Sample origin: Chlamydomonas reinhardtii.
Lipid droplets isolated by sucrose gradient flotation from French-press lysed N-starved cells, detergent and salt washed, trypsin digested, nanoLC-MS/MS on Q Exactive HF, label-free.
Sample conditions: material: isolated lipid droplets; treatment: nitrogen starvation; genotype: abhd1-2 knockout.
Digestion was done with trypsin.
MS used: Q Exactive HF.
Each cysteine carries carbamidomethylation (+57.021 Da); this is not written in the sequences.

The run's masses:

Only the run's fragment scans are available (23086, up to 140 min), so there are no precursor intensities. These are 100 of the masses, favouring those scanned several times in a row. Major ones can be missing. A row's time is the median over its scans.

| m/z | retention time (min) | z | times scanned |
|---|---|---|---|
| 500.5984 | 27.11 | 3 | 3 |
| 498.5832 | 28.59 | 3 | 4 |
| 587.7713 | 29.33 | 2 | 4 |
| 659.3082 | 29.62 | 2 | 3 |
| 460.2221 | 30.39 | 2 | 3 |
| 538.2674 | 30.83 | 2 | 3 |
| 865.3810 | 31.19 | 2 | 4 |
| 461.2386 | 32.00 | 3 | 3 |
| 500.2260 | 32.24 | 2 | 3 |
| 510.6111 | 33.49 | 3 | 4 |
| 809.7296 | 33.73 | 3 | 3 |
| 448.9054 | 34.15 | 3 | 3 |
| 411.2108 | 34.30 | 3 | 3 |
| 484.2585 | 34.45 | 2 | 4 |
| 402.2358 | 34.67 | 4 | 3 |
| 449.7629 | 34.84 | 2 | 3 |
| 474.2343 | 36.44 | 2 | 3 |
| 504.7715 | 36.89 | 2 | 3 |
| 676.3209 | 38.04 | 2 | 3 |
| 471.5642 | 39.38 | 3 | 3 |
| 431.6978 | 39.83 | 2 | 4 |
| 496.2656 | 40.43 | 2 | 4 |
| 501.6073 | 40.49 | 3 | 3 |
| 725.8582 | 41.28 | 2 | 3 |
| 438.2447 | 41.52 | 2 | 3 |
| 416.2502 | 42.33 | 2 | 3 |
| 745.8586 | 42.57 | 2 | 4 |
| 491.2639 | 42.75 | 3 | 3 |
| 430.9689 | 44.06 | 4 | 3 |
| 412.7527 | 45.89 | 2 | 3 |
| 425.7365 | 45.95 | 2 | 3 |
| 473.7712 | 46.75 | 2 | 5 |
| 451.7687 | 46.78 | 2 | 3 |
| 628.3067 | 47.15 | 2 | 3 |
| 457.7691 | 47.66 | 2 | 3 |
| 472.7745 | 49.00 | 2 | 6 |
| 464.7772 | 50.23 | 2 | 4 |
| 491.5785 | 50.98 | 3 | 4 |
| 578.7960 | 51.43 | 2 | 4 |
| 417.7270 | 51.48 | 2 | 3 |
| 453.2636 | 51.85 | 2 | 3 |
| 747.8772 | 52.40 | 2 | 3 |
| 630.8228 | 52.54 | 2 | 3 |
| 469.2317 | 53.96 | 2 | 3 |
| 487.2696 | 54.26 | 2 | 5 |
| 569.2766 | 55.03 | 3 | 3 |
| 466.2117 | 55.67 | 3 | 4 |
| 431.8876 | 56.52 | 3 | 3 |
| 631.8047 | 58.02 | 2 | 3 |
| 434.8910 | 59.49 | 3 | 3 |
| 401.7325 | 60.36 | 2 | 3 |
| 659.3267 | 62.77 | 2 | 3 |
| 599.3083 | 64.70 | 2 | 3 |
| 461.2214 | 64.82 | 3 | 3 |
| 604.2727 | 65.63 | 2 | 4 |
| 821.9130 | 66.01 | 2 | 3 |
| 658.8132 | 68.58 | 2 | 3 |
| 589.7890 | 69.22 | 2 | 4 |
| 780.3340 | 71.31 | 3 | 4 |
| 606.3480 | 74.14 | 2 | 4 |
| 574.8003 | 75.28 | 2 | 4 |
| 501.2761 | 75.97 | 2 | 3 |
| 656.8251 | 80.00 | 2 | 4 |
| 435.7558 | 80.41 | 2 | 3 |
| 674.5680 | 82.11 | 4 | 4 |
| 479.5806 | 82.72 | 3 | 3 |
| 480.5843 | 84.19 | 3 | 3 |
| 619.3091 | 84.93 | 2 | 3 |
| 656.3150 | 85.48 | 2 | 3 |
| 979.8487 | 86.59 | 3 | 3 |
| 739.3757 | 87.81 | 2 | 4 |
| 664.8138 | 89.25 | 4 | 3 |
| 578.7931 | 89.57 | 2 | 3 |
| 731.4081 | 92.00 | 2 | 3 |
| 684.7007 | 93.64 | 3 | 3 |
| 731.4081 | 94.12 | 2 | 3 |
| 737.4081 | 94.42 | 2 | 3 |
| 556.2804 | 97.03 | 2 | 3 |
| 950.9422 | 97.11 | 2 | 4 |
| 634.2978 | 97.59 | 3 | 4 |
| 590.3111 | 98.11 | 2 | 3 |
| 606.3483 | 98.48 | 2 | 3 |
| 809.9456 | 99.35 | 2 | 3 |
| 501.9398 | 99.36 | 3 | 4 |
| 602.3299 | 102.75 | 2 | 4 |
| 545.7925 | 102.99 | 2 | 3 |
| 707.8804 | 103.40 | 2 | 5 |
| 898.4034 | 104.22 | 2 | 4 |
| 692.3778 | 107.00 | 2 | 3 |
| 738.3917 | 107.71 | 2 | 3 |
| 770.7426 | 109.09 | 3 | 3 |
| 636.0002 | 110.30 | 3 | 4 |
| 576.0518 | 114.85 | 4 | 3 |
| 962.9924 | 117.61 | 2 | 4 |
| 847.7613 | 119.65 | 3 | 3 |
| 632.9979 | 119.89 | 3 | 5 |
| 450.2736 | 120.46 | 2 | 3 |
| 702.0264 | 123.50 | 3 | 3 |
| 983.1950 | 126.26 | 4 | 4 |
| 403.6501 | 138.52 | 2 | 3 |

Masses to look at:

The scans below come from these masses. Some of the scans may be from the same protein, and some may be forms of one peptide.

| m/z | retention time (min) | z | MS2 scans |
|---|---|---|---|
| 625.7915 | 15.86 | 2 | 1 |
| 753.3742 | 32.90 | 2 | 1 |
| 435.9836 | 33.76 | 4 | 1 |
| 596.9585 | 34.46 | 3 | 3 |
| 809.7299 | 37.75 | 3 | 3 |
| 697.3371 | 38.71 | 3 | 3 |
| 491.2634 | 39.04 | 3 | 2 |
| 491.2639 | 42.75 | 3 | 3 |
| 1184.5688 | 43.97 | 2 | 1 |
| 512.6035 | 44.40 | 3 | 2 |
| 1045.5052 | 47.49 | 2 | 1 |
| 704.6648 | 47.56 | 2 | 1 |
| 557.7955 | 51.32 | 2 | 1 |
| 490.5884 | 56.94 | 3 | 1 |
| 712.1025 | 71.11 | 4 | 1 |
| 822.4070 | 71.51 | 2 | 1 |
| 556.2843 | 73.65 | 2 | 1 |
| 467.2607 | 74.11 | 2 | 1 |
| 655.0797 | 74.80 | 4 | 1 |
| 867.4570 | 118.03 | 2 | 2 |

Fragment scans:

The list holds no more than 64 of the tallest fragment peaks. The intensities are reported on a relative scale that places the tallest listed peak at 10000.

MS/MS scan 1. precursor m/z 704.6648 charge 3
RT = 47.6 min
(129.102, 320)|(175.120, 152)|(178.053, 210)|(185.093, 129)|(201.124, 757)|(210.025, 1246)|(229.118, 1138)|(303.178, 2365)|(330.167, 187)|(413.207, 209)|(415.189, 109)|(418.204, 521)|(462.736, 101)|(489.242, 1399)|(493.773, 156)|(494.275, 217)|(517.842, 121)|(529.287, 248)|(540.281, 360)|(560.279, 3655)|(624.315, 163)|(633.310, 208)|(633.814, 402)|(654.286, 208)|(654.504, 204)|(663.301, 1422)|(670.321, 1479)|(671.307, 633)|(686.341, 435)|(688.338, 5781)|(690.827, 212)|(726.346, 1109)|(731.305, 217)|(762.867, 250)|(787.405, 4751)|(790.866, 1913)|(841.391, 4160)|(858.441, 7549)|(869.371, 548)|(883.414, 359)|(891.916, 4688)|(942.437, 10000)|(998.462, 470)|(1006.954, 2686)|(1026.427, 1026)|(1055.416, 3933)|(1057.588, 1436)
First choice: VETTTEADADAKAVQAADAGR plus a sodium ion in place of a proton (+21.982 Da), site not determined (confidence 0.90)
Fragment matches: y1+ 175.120, y3+ 303.178, y4+ 418.204, y5+ 489.242, y6+ 560.279, y7+ 688.338, y8+ 787.405, y9+ 858.441, y10++ 493.773, y11++ 529.287, y13++ 633.310, y14++ 690.827, y15++ 726.346, y16++ 790.866, y17++ 841.391, y18++ 891.916, y19++ 942.437, y20++ 1006.954, b2+ 229.118, b3+ 330.167, b10+ 1055.416, b13++ 663.301, y7-H2O+ 670.321, y7-NH3+ 671.307, y13-H2O++ 624.315, b4-H2O+ 413.207, b13-H2O++ 654.286, a2+ 201.124

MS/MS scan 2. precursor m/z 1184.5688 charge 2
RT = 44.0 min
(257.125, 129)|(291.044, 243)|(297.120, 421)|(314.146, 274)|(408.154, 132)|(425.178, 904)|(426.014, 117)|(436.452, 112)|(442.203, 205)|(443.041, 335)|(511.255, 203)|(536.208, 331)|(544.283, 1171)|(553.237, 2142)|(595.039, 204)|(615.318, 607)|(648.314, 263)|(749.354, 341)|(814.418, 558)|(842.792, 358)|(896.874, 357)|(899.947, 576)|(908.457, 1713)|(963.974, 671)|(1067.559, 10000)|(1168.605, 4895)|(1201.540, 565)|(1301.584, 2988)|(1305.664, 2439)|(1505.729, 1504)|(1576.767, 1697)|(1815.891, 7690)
First choice: [Gln->pyro-Glu]-QGQQQPAAAAEHTPGVQAAPTGNR (confidence 0.90)
Fragment matches: y5+ 544.283, y6+ 615.318, y8+ 814.418, y11+ 1067.559, y12+ 1168.605, y13+ 1305.664, y15+ 1505.729, y16+ 1576.767, y19+ 1815.891, y19++ 908.457, b3+ 297.120, b4+ 425.178, b5+ 553.237, b13+ 1301.584, y19-NH3++ 899.947, y20-NH3++ 963.974, b4-NH3+ 408.154, b5-NH3+ 536.208, internal-QQ 257.125, internal-GQQ 314.146, internal-GQQQ 442.203

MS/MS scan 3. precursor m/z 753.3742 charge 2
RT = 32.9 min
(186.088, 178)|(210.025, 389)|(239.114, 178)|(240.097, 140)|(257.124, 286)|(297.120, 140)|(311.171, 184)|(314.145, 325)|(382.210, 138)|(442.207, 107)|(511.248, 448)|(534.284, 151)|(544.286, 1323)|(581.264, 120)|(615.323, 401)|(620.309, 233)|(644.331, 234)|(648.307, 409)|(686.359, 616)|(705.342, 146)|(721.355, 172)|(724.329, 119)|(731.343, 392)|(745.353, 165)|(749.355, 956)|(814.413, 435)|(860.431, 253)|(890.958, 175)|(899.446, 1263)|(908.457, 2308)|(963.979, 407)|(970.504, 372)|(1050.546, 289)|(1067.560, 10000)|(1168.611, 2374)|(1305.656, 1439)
Compared with scan 2, this peptide measures about 862.39 Da lighter. The peaks in common include scan 2's y5+, y6+, y8+, y11+, y12+ and y13+.
First choice: AEHTPGVQAAPTGNR (confidence 0.99)
Fragment matches: y5+ 544.286, y6+ 615.323, y7+ 686.359, y8+ 814.413, y10+ 970.504, y11+ 1067.560, y11++ 534.284, y12+ 1168.611, y13+ 1305.656, y11-NH3+ 1050.546, y13-H2O++ 644.331, internal-HT 239.114, internal-PGVQ 382.210

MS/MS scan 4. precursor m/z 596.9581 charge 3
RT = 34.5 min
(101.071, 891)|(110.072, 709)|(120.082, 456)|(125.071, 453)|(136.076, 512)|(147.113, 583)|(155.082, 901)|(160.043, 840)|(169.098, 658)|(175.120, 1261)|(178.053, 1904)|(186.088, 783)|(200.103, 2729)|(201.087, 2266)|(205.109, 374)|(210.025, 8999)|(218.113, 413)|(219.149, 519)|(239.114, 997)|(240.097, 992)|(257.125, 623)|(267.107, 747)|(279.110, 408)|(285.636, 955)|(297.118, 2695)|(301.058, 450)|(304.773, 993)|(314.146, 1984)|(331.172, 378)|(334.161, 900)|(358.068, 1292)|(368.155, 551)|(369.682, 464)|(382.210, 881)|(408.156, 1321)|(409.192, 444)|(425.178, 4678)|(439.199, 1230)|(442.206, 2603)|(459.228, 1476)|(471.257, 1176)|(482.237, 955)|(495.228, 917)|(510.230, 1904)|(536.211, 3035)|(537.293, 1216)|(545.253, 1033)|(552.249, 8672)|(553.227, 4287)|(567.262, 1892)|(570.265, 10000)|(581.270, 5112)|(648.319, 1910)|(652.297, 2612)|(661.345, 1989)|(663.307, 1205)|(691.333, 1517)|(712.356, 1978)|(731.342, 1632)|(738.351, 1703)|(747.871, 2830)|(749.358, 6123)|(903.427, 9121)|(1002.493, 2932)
First choice: QGQQQPAAAAEHTPGVQA (confidence 0.90)
Fragment matches: y2+ 218.113, y5+ 471.257, b2+ 186.088, b3+ 314.146, b4+ 442.206, b5+ 570.265, b7+ 738.351, y2-H2O+ 200.103, y2-NH3+ 201.087, y10-NH3++ 482.237, b3-NH3+ 297.118, b4-NH3+ 425.178, b5-H2O+ 552.249, a1+ 101.071, internal-EHT 368.155, internal-PGVQ 382.210, imm. H 110.072

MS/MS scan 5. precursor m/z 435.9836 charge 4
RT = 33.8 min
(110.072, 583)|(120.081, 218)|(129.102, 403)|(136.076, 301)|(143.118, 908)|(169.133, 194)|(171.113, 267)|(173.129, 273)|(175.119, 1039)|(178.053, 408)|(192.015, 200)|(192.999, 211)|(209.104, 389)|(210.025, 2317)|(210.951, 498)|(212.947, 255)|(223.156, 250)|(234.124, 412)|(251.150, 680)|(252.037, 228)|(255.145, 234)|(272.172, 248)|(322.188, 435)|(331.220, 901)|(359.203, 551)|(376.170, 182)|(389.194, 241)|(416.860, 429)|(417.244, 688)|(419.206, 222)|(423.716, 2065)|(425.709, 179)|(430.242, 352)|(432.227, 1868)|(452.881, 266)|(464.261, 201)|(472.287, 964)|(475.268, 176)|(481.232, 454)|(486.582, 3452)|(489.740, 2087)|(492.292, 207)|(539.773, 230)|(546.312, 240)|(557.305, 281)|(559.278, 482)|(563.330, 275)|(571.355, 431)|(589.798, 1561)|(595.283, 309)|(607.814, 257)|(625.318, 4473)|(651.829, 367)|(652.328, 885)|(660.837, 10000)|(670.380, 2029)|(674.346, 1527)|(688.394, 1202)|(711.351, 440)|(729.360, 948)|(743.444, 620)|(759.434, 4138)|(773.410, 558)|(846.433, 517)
First choice: unidentified

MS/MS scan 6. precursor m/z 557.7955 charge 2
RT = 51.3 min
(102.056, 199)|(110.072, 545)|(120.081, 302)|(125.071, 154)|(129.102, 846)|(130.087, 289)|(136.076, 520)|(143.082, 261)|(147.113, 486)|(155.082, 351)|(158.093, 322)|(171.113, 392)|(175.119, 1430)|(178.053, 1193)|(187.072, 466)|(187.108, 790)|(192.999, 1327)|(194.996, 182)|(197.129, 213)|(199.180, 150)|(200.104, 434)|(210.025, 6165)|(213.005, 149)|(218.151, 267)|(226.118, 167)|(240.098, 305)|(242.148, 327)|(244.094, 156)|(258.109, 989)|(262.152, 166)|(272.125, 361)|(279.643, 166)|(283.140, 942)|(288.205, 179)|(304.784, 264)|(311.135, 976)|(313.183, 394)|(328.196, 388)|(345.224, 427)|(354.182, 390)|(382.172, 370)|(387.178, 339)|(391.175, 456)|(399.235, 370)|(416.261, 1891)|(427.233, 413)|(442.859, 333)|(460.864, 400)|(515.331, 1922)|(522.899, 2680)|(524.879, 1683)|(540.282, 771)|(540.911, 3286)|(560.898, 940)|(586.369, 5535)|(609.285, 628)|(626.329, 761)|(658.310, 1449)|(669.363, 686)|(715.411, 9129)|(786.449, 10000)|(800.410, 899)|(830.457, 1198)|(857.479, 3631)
First choice: EGAAAEAVAGLR (confidence 0.99)
Fragment matches: y1+ 175.119, y2+ 288.205, y3+ 345.224, y4+ 416.261, y5+ 515.331, y6+ 586.369, y7+ 715.411, y8+ 786.449, y9+ 857.479, b2+ 187.072, b3+ 258.109, y1-NH3+ 158.093, y3-NH3+ 328.196, y4-NH3+ 399.235, b3-H2O+ 240.098, b4-H2O+ 311.135, b5-H2O+ 382.172, a1+ 102.056, internal-AA 143.082, internal-AV 171.113, internal-GAA 200.104, internal-AVA 242.148, internal-AAE 272.125

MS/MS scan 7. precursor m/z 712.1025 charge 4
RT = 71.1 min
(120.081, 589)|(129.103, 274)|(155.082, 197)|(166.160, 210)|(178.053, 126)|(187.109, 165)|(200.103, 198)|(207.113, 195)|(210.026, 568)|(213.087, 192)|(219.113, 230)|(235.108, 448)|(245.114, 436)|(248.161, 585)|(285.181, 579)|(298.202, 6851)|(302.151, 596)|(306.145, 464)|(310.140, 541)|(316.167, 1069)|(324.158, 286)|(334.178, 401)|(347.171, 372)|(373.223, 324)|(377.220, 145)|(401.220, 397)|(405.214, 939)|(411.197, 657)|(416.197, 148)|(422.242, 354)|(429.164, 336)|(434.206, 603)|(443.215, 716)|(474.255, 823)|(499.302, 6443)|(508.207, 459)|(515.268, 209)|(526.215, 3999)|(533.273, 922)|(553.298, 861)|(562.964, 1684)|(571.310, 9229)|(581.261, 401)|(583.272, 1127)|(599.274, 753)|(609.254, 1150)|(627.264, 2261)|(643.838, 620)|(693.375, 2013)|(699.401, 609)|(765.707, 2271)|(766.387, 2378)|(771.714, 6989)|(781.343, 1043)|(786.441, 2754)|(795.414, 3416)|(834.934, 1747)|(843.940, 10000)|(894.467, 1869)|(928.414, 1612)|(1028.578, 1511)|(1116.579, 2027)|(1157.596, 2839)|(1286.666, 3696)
First choice: VSFAQPPDTDTPGFVEENKSKPPETK (confidence 0.99)
Fragment matches: y2+ 248.161, y4+ 474.255, y5+ 571.310, y6+ 699.401, y7+ 786.441, y9+ 1028.578, y11+ 1286.666, y11++ 643.838, y12++ 693.375, y14++ 795.414, y15++ 843.940, y15+++ 562.964, y16++ 894.467, y21+++ 771.714, b2+ 187.109, b3+ 334.178, b4+ 405.214, b5+ 533.273, y1-H2O+ 129.103, y5-H2O+ 553.298, y15-H2O++ 834.934, b3-H2O+ 316.167, b5-H2O+ 515.268, a4+ 377.220, internal-PG 155.082, internal-AQ 200.103, internal-SF-CO 207.113, internal-PD 213.087, internal-FA 219.113, internal-SF 235.108, internal-PGF 302.151, internal-SFA 306.145, internal-PPD 310.140, internal-PPE 324.158, internal-FAQ 347.171, internal-PGFV 401.220, internal-PDTD 429.164, internal-SFAQ 434.206, internal-PPDTD 526.215, internal-PPDTDT 627.264, imm. F 120.081

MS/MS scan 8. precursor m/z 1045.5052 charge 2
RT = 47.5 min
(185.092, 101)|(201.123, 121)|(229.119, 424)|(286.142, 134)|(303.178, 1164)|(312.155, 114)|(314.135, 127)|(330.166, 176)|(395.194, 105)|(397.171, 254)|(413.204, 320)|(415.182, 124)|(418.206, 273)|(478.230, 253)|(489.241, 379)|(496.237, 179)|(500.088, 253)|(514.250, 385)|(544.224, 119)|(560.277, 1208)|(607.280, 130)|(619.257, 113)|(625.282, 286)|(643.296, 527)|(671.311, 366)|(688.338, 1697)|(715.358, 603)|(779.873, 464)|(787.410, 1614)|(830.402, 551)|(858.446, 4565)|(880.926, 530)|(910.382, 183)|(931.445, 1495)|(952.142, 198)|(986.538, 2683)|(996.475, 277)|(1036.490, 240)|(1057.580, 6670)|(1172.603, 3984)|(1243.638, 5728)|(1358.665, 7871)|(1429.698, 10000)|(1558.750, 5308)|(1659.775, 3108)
Compared with scan 1, the neutral mass is about 21.98 Da lighter. The peaks in common include scan 1's b3+, y3+, y4+, y5+, y6+, y7+, y8+ and y9+. Moved by the same mass, divided by the ion's charge: that scan's y15++ to 715.358, y16++ to 779.873, y17++ to 830.402, y18++ to 880.926, y19++ to 931.445.
First choice: VETTTEADADAKAVQAADAGR (confidence 0.99)
Fragment matches: y3+ 303.178, y4+ 418.206, y5+ 489.241, y6+ 560.277, y7+ 688.338, y8+ 787.410, y9+ 858.446, y10+ 986.538, y11+ 1057.580, y12+ 1172.603, y13+ 1243.638, y14+ 1358.665, y15+ 1429.698, y15++ 715.358, y16+ 1558.750, y16++ 779.873, y17+ 1659.775, y17++ 830.402, y18++ 880.926, y19++ 931.445, b2+ 229.119, b3+ 330.166, y7-NH3+ 671.311, b3-H2O+ 312.155, b4-H2O+ 413.204, b5-H2O+ 514.250, b6-H2O+ 643.296, a2+ 201.123, p-H2O++ 1036.490

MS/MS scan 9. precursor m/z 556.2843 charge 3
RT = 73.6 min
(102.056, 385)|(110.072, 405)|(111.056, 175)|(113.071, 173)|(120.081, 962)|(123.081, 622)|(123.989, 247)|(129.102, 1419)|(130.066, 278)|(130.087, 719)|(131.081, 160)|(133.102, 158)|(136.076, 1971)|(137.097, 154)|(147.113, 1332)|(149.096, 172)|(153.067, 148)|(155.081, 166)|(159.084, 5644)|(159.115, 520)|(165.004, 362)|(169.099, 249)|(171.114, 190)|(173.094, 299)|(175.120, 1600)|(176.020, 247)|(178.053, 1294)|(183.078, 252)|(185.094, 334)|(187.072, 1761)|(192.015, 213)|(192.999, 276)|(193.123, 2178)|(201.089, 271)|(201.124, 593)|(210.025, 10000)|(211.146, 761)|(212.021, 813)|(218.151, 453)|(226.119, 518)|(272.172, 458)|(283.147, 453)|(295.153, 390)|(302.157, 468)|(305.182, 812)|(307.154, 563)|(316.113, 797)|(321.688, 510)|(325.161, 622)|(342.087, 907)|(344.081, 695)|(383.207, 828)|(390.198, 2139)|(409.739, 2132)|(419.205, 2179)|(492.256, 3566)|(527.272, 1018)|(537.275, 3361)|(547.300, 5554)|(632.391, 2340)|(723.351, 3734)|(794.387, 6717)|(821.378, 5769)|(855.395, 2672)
First choice: RFDKLWGGMEAASAK (confidence 0.90)
Fragment matches: y1+ 147.113, y2+ 218.151, y3+ 305.182, y9+ 821.378, b3+ 419.205, b4+ 547.300, y1-H2O+ 129.102, y1-NH3+ 130.087, y2-NH3+ 201.124, b5-H2O++ 321.688, b9-H2O++ 537.275, imm. E 102.056, imm. F 120.081

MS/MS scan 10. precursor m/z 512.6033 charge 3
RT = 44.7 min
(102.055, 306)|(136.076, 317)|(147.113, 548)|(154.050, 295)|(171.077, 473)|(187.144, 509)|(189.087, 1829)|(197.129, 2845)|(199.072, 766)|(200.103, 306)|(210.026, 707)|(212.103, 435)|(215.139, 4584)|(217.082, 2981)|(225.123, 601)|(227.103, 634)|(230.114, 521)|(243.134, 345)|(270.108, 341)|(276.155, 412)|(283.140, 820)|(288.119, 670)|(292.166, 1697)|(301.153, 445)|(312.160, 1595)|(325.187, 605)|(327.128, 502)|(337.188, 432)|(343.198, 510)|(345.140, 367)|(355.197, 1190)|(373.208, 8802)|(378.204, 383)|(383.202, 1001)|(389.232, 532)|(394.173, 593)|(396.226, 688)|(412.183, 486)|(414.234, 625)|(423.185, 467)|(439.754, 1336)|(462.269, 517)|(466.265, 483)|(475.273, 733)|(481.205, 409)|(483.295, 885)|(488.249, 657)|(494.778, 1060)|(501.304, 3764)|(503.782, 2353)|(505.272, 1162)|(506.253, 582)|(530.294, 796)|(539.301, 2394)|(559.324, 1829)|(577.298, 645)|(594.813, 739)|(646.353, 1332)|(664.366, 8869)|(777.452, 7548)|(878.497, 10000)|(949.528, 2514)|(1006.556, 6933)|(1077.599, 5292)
First choice: EISEAGATLYKPEK (confidence 0.99)
Fragment matches: y1+ 147.113, y2+ 276.155, y3+ 373.208, y4+ 501.304, y5+ 664.366, y6+ 777.452, y6++ 389.232, y7+ 878.497, y7++ 439.754, y8+ 949.528, y8++ 475.273, y9+ 1006.556, y9++ 503.782, y10+ 1077.599, y10++ 539.301, b2+ 243.134, y3-H2O+ 355.197, y4-H2O+ 483.295, y5-H2O+ 646.353, y8-H2O++ 466.265, y9-H2O++ 494.778, y10-H2O++ 530.294, y11-H2O++ 594.813, b2-H2O+ 225.123, a1+ 102.055, a2+ 215.139, internal-SE-CO 189.087, internal-SE-H2O 199.072, internal-AGA 200.103, internal-GAT-H2O 212.103, internal-SE 217.082, internal-PE 227.103, internal-GAT 230.114, internal-SEA-H2O 270.108, internal-SEA 288.119, internal-YK 292.166, internal-AGAT 301.153, internal-GATL 343.198, internal-SEAG 345.140, internal-TLY 378.204, imm. Y 136.076

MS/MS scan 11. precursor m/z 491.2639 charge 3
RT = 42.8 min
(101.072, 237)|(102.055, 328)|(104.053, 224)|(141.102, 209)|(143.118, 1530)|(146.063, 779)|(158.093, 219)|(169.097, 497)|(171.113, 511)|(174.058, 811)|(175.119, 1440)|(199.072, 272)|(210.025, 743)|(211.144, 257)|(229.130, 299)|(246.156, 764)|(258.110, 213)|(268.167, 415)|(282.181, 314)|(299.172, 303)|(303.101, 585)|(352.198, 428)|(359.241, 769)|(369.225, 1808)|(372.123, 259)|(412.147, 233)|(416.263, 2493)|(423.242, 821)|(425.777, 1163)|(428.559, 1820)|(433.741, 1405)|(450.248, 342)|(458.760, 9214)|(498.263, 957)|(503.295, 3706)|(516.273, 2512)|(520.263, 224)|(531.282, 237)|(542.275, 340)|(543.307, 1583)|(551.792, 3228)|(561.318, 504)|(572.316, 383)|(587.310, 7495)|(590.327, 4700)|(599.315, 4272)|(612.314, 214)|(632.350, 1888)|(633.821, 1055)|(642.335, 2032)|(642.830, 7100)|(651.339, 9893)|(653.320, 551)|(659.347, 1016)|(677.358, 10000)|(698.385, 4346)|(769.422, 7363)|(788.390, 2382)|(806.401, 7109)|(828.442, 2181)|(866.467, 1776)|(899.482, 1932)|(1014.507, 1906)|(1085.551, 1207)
First choice: AVQAADAGRAW[Oxidation]LAR (confidence 0.90)
Fragment matches: y1+ 175.119, y2+ 246.156, y3+ 359.241, y4+ 561.318, y5+ 632.350, y7++ 423.242, y8++ 458.760, y9++ 516.273, y10++ 551.792, y11++ 587.310, y12++ 651.339, b2+ 171.113, b3+ 299.172, y1-NH3+ 158.093, y2-NH3+ 229.130, y4-H2O+ 543.307, y7-NH3+ 828.442, y8-NH3+ 899.482, y8-NH3++ 450.248, y9-NH3+ 1014.507, y10-NH3+ 1085.551, y12-H2O++ 642.335, y12-NH3++ 642.830, b4-H2O+ 352.198, a2+ 143.118, internal-AAD 258.110, imm. Q 101.072

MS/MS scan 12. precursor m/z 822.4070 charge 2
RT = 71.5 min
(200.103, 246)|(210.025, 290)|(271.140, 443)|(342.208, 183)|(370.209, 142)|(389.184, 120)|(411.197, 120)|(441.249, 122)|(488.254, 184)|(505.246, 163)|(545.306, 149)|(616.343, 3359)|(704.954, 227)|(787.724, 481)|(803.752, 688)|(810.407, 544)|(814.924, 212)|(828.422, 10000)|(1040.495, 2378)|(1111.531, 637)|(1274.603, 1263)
First choice: GAAAVYAPDPN[Deamidated]AGALER (confidence 0.99)
Fragment matches: y5+ 545.306, y6+ 616.343, y8+ 828.422, y10+ 1040.495, y11+ 1111.531, y12+ 1274.603, b3+ 200.103, b4+ 271.140, b5+ 370.209, y8-H2O+ 810.407

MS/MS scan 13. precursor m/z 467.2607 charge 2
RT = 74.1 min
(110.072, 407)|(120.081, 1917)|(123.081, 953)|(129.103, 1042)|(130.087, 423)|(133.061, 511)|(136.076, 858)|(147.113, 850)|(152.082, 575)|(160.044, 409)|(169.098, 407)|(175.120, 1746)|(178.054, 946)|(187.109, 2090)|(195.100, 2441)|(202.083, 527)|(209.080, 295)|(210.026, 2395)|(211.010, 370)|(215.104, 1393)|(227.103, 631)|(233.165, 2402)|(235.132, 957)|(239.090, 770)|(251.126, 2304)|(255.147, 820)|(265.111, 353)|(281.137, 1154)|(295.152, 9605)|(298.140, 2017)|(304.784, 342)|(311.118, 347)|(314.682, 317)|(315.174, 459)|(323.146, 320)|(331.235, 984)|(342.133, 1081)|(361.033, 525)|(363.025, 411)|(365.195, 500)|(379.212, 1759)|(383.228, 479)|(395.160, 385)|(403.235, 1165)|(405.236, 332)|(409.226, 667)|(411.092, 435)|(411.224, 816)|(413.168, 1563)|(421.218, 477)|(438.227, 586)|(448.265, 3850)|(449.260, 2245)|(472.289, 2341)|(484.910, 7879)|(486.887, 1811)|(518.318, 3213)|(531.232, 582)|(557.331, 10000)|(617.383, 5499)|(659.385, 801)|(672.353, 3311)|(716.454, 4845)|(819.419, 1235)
First choice: LFDPEALK at M+1 (confidence 0.99)
Fragment matches: y1+ 147.113, y3+ 331.235, y5+ 557.331, y6+ 672.353, y7+ 819.419, y1-H2O+ 129.103, y1-NH3+ 130.087, a2+ 233.165, internal-PEA 298.140, internal-DPE 342.133, internal-PEAL 411.224, internal-DPEA 413.168, imm. F 120.081

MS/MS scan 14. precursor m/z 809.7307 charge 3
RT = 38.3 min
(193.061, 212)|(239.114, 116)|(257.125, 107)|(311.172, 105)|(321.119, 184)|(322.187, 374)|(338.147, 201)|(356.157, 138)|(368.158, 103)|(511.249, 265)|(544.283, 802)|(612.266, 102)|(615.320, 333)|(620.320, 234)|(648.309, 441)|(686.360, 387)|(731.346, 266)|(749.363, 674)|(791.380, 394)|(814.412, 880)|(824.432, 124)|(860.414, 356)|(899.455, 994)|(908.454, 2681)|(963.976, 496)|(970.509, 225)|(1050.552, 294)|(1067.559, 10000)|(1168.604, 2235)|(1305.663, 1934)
First choice: [Acetyl]-QGQQQPAAAAEHTPGVQAAPTGNR (confidence 0.35)
Fragment matches: y5+ 544.283, y6+ 615.320, y7+ 686.360, y8+ 814.412, y10+ 970.509, y11+ 1067.559, y12+ 1168.604, y13+ 1305.663, y19++ 908.454, b3+ 356.157, b5+ 612.266, y19-H2O++ 899.455, y20-NH3++ 963.976, b3-H2O+ 338.147, internal-HT 239.114, internal-QQ 257.125, internal-PAAA 311.172, internal-EHT 368.158, internal-PAAAAE 511.249

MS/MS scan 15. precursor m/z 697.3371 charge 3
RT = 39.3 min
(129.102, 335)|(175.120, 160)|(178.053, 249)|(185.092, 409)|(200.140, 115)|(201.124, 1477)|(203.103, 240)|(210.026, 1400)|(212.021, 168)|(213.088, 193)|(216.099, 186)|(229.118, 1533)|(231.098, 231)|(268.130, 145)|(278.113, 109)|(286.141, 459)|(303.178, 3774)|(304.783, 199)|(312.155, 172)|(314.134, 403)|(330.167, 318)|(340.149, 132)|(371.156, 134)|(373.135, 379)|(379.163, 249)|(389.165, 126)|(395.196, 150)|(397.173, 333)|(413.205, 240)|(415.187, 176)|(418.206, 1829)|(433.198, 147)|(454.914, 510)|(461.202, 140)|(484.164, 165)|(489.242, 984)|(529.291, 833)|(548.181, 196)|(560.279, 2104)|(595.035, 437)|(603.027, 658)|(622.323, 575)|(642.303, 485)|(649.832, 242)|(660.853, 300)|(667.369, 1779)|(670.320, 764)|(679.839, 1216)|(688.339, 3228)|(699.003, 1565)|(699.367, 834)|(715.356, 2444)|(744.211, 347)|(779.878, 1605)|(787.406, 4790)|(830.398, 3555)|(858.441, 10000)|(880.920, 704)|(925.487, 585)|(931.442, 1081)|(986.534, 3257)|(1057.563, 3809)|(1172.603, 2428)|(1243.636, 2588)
Same neutral mass as scan 8, in a different charge state, but 8 min earlier. Shared peaks include scan 8's y11+, y12+, y13+, y15++, y16++, y17++, y18++ and y19++.
First choice: VETTTEADADAKAVQAADAGR (confidence 0.99)
Fragment matches: y1+ 175.120, y3+ 303.178, y4+ 418.206, y5+ 489.242, y6+ 560.279, y7+ 688.339, y8+ 787.406, y9+ 858.441, y10+ 986.534, y11+ 1057.563, y11++ 529.291, y12+ 1172.603, y13+ 1243.636, y13++ 622.323, y14++ 679.839, y15++ 715.356, y16++ 779.878, y17++ 830.398, y18++ 880.920, y19++ 931.442, b2+ 229.118, b3+ 330.167, y7-H2O+ 670.320, b3-H2O+ 312.155, b4-H2O+ 413.205, a2+ 201.124, internal-TT-H2O 185.092, internal-AK 200.140, internal-TT 203.103, internal-ET-H2O 213.088, internal-ET 231.098, internal-ADAD 373.135

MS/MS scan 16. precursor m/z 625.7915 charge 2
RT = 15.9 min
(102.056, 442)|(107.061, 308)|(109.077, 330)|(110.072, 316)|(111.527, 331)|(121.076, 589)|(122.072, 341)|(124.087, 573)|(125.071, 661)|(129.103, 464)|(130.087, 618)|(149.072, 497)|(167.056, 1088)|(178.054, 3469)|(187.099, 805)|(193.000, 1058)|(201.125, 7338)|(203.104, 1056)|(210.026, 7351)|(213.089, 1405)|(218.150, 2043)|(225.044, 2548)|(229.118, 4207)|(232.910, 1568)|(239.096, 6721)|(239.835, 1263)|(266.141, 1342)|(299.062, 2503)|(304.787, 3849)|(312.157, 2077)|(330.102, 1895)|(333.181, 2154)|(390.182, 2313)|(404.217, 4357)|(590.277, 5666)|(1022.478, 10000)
Against scan 15, the neutral mass is about 839.42 Da lighter. Shared peaks include that scan's b2+. Moved by the same mass: scan 15's y12+ to 333.181 (y3+ here), y13+ to 404.217 (y4+ here).
First choice: VETTTEADADAK (confidence 0.90)
Fragment matches: y2+ 218.150, y3+ 333.181, y4+ 404.217, y6+ 590.277, y10+ 1022.478, b2+ 229.118, y1-H2O+ 129.103, y1-NH3+ 130.087, b3-H2O+ 312.157, a2+ 201.125, internal-TT 203.104, imm. E 102.056

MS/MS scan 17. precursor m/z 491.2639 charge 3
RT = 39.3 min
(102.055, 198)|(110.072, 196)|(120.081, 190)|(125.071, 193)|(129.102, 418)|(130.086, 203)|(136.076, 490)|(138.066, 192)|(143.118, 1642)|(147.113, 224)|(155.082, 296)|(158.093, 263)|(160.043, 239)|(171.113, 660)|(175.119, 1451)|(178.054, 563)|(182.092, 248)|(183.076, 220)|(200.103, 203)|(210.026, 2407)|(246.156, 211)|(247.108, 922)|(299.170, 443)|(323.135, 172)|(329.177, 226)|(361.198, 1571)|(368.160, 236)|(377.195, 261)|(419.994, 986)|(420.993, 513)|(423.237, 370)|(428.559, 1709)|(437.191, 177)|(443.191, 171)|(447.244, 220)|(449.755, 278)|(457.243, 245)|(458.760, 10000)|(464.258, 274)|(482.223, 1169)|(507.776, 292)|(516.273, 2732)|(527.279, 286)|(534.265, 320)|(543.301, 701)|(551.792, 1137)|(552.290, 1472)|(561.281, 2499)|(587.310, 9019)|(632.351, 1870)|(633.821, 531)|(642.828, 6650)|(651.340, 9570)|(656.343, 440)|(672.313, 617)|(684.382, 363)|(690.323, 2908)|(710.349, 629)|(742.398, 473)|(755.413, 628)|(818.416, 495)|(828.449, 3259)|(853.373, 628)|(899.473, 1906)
Same precursor as scan 11, but 3 min earlier. Recurring here: that scan's y2+, y5+, y7++, y8++, y9++, y10++, y11++ and y12++.
First choice: AVQAADAGRAW[Oxidation]LAR (confidence 0.70)
Fragment matches: y1+ 175.119, y2+ 246.156, y5+ 632.351, y7++ 423.237, y8++ 458.760, y9++ 516.273, y10++ 551.792, y11++ 587.310, y12++ 651.340, b2+ 171.113, b3+ 299.170, y1-NH3+ 158.093, y4-H2O+ 543.301, y7-NH3+ 828.449, y12-NH3++ 642.828, a2+ 143.118, internal-QA 200.103, y10++ iso1 552.290

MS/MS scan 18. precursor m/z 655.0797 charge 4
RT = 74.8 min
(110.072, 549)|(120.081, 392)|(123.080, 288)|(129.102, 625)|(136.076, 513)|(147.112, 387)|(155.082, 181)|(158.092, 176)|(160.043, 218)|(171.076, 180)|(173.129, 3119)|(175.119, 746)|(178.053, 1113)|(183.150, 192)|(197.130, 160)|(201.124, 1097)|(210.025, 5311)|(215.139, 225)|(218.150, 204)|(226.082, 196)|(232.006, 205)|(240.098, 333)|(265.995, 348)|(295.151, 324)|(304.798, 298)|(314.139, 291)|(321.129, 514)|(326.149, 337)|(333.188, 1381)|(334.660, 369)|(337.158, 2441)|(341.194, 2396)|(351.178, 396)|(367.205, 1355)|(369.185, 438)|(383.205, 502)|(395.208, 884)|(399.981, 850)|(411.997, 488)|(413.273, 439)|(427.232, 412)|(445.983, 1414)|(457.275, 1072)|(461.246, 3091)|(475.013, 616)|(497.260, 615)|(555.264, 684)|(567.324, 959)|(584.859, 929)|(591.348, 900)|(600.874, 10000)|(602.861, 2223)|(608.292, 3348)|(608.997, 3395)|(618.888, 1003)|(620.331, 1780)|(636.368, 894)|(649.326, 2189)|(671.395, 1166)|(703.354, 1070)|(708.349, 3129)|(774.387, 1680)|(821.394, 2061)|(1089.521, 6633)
First choice: SLVTGHPEIDTHQIVSEANQQSAR (confidence 0.90)
Fragment matches: y1+ 175.119, y3+ 333.188, y4+ 461.246, y5++ 295.151, y6+ 703.354, y7+ 774.387, y10+ 1089.521, b2+ 201.124, b13++ 708.349, y1-NH3+ 158.092, a2+ 173.129, imm. H 110.072

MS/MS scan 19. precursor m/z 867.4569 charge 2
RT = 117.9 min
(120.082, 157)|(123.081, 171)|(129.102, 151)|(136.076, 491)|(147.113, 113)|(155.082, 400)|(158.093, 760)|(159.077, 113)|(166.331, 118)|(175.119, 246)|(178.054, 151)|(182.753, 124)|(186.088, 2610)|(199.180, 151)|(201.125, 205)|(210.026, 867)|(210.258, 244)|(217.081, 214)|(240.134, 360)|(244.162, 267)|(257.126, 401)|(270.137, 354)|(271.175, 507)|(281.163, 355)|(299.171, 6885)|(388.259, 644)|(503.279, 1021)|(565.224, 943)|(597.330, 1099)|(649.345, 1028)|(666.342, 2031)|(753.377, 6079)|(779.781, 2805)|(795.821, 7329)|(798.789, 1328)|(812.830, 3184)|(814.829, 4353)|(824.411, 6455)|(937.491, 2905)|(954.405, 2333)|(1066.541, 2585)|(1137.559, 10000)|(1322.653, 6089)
First choice: NAIINAAELASYDQIK (confidence 0.99)
Fragment matches: y1+ 147.113, y3+ 388.259, y4+ 503.279, y5+ 666.342, y6+ 753.377, y7+ 824.411, y8+ 937.491, y9+ 1066.541, y10+ 1137.559, y12+ 1322.653, b2+ 186.088, b3+ 299.171, b6+ 597.330, y1-H2O+ 129.102, b3-H2O+ 281.163, a2+ 158.093, a3+ 271.175, internal-AS 159.077, internal-NAA 257.126, imm. Y 136.076

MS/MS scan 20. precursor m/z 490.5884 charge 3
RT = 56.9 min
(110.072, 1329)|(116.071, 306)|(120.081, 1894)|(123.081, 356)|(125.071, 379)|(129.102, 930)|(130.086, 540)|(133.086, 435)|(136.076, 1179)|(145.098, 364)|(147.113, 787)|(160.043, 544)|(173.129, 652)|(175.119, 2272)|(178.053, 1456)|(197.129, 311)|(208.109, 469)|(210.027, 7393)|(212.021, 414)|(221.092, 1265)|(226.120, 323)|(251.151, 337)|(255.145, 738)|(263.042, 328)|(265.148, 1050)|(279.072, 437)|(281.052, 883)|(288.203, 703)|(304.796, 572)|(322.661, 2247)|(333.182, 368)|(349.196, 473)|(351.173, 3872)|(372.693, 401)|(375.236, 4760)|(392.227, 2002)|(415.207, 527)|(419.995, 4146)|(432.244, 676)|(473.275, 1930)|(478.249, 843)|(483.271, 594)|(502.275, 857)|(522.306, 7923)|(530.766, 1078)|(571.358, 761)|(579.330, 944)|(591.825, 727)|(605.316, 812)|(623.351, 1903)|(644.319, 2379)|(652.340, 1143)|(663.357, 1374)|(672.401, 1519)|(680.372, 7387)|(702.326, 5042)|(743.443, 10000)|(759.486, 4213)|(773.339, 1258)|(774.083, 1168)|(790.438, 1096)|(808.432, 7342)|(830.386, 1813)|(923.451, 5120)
First choice: QPLAHDGAGTFSLR (confidence 0.99)
Fragment matches: y1+ 175.119, y2+ 288.203, y3+ 375.236, y4+ 522.306, y5+ 623.351, y6+ 680.372, y8+ 808.432, y9+ 923.451, y10++ 530.766, b2+ 226.120, y6-NH3+ 663.357, b2-H2O+ 208.109, b4-H2O+ 392.227, b5-H2O++ 265.148, b6-H2O+ 644.319, b6-H2O++ 322.661, b7-NH3+ 702.326, b7-H2O++ 351.173, b9-NH3+ 830.386, b9-H2O++ 415.207, imm. H 110.072, imm. F 120.081

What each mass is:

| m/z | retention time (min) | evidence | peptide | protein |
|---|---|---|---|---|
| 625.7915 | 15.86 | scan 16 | VETTTEADADAK | Uncharacterized protein (A0A2K3DNW4) |
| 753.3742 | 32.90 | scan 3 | AEHTPGVQAAPTGNR | Uncharacterized protein (A0A2K3DNW4) |
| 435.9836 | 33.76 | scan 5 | not assigned | - |
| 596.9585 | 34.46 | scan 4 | QGQQQPAAAAEHTPGVQA | Uncharacterized protein (A0A2K3DNW4) |
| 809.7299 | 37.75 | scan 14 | [Acetyl]-QGQQQPAAAAEHTPGVQAAPTGNR (only a guess) | Uncharacterized protein (A0A2K3DNW4), if the peptide is right |
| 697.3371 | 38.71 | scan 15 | VETTTEADADAKAVQAADAGR | Uncharacterized protein (A0A2K3DNW4) |
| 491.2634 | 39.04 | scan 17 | AVQAADAGRAW[Oxidation]LAR (uncertain) | Uncharacterized protein (A0A2K3DNW4), if the peptide is right |
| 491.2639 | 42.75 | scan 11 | AVQAADAGRAW[Oxidation]LAR | Uncharacterized protein (A0A2K3DNW4) |
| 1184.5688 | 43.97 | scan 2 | [Gln->pyro-Glu]-QGQQQPAAAAEHTPGVQAAPTGNR | Uncharacterized protein (A0A2K3DNW4) |
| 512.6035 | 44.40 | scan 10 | EISEAGATLYKPEK | 3-dehydrosphinganine reductase (A0A2K3CP34) |
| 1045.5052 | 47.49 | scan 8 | VETTTEADADAKAVQAADAGR | Uncharacterized protein (A0A2K3DNW4) |
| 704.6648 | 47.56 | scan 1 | VETTTEADADAKAVQAADAGR and a sodium ion in place of a proton (+21.982 Da), position not fixed by the fragments | Uncharacterized protein (A0A2K3DNW4) |
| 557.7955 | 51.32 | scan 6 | EGAAAEAVAGLR | AIG1-type G domain-containing protein (A0A2K3CR90) |
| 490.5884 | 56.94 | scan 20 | QPLAHDGAGTFSLR | Dolichyl-diphosphooligosaccharide--protein glycosyltransferase 48 kDa subunit (A0A2K3CXI7) |
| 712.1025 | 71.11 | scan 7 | VSFAQPPDTDTPGFVEENKSKPPETK | 3-dehydrosphinganine reductase (A0A2K3CP34) |
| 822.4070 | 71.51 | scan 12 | GAAAVYAPDPN[Deamidated]AGALER | Uncharacterized protein (A0A2K3DNW4) |
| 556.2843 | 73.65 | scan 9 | RFDKLWGGMEAASAK | 3-dehydrosphinganine reductase (A0A2K3CP34) |
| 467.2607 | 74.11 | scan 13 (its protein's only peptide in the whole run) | LFDPEALK at M+1 | Cytochrome b5 heme-binding domain-containing protein (A0A2K3DVK4) (rests on one peptide) |
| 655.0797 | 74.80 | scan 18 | SLVTGHPEIDTHQIVSEANQQSAR | Fibronectin type-III domain-containing protein (A8IW64) |
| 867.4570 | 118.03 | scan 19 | NAIINAAELASYDQIK | Uncharacterized protein (A8J1X0) |

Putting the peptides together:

- Scans 1, 2, 3, 4, 8, 11, 12, 15 and 16: 7 peptides of Uncharacterized protein (CHLRE_06g278102v5, A0A2K3DNW4). These scans cover residues 143-209 of its 317 residues. Scans 14 and 17 may belong here too.
- Scans 7, 9 and 10: 3 peptides of 3-dehydrosphinganine reductase (CHLRE_17g702750v5, A0A2K3CP34). These scans cover residues 190-229 and 302-316 of its 340 residues.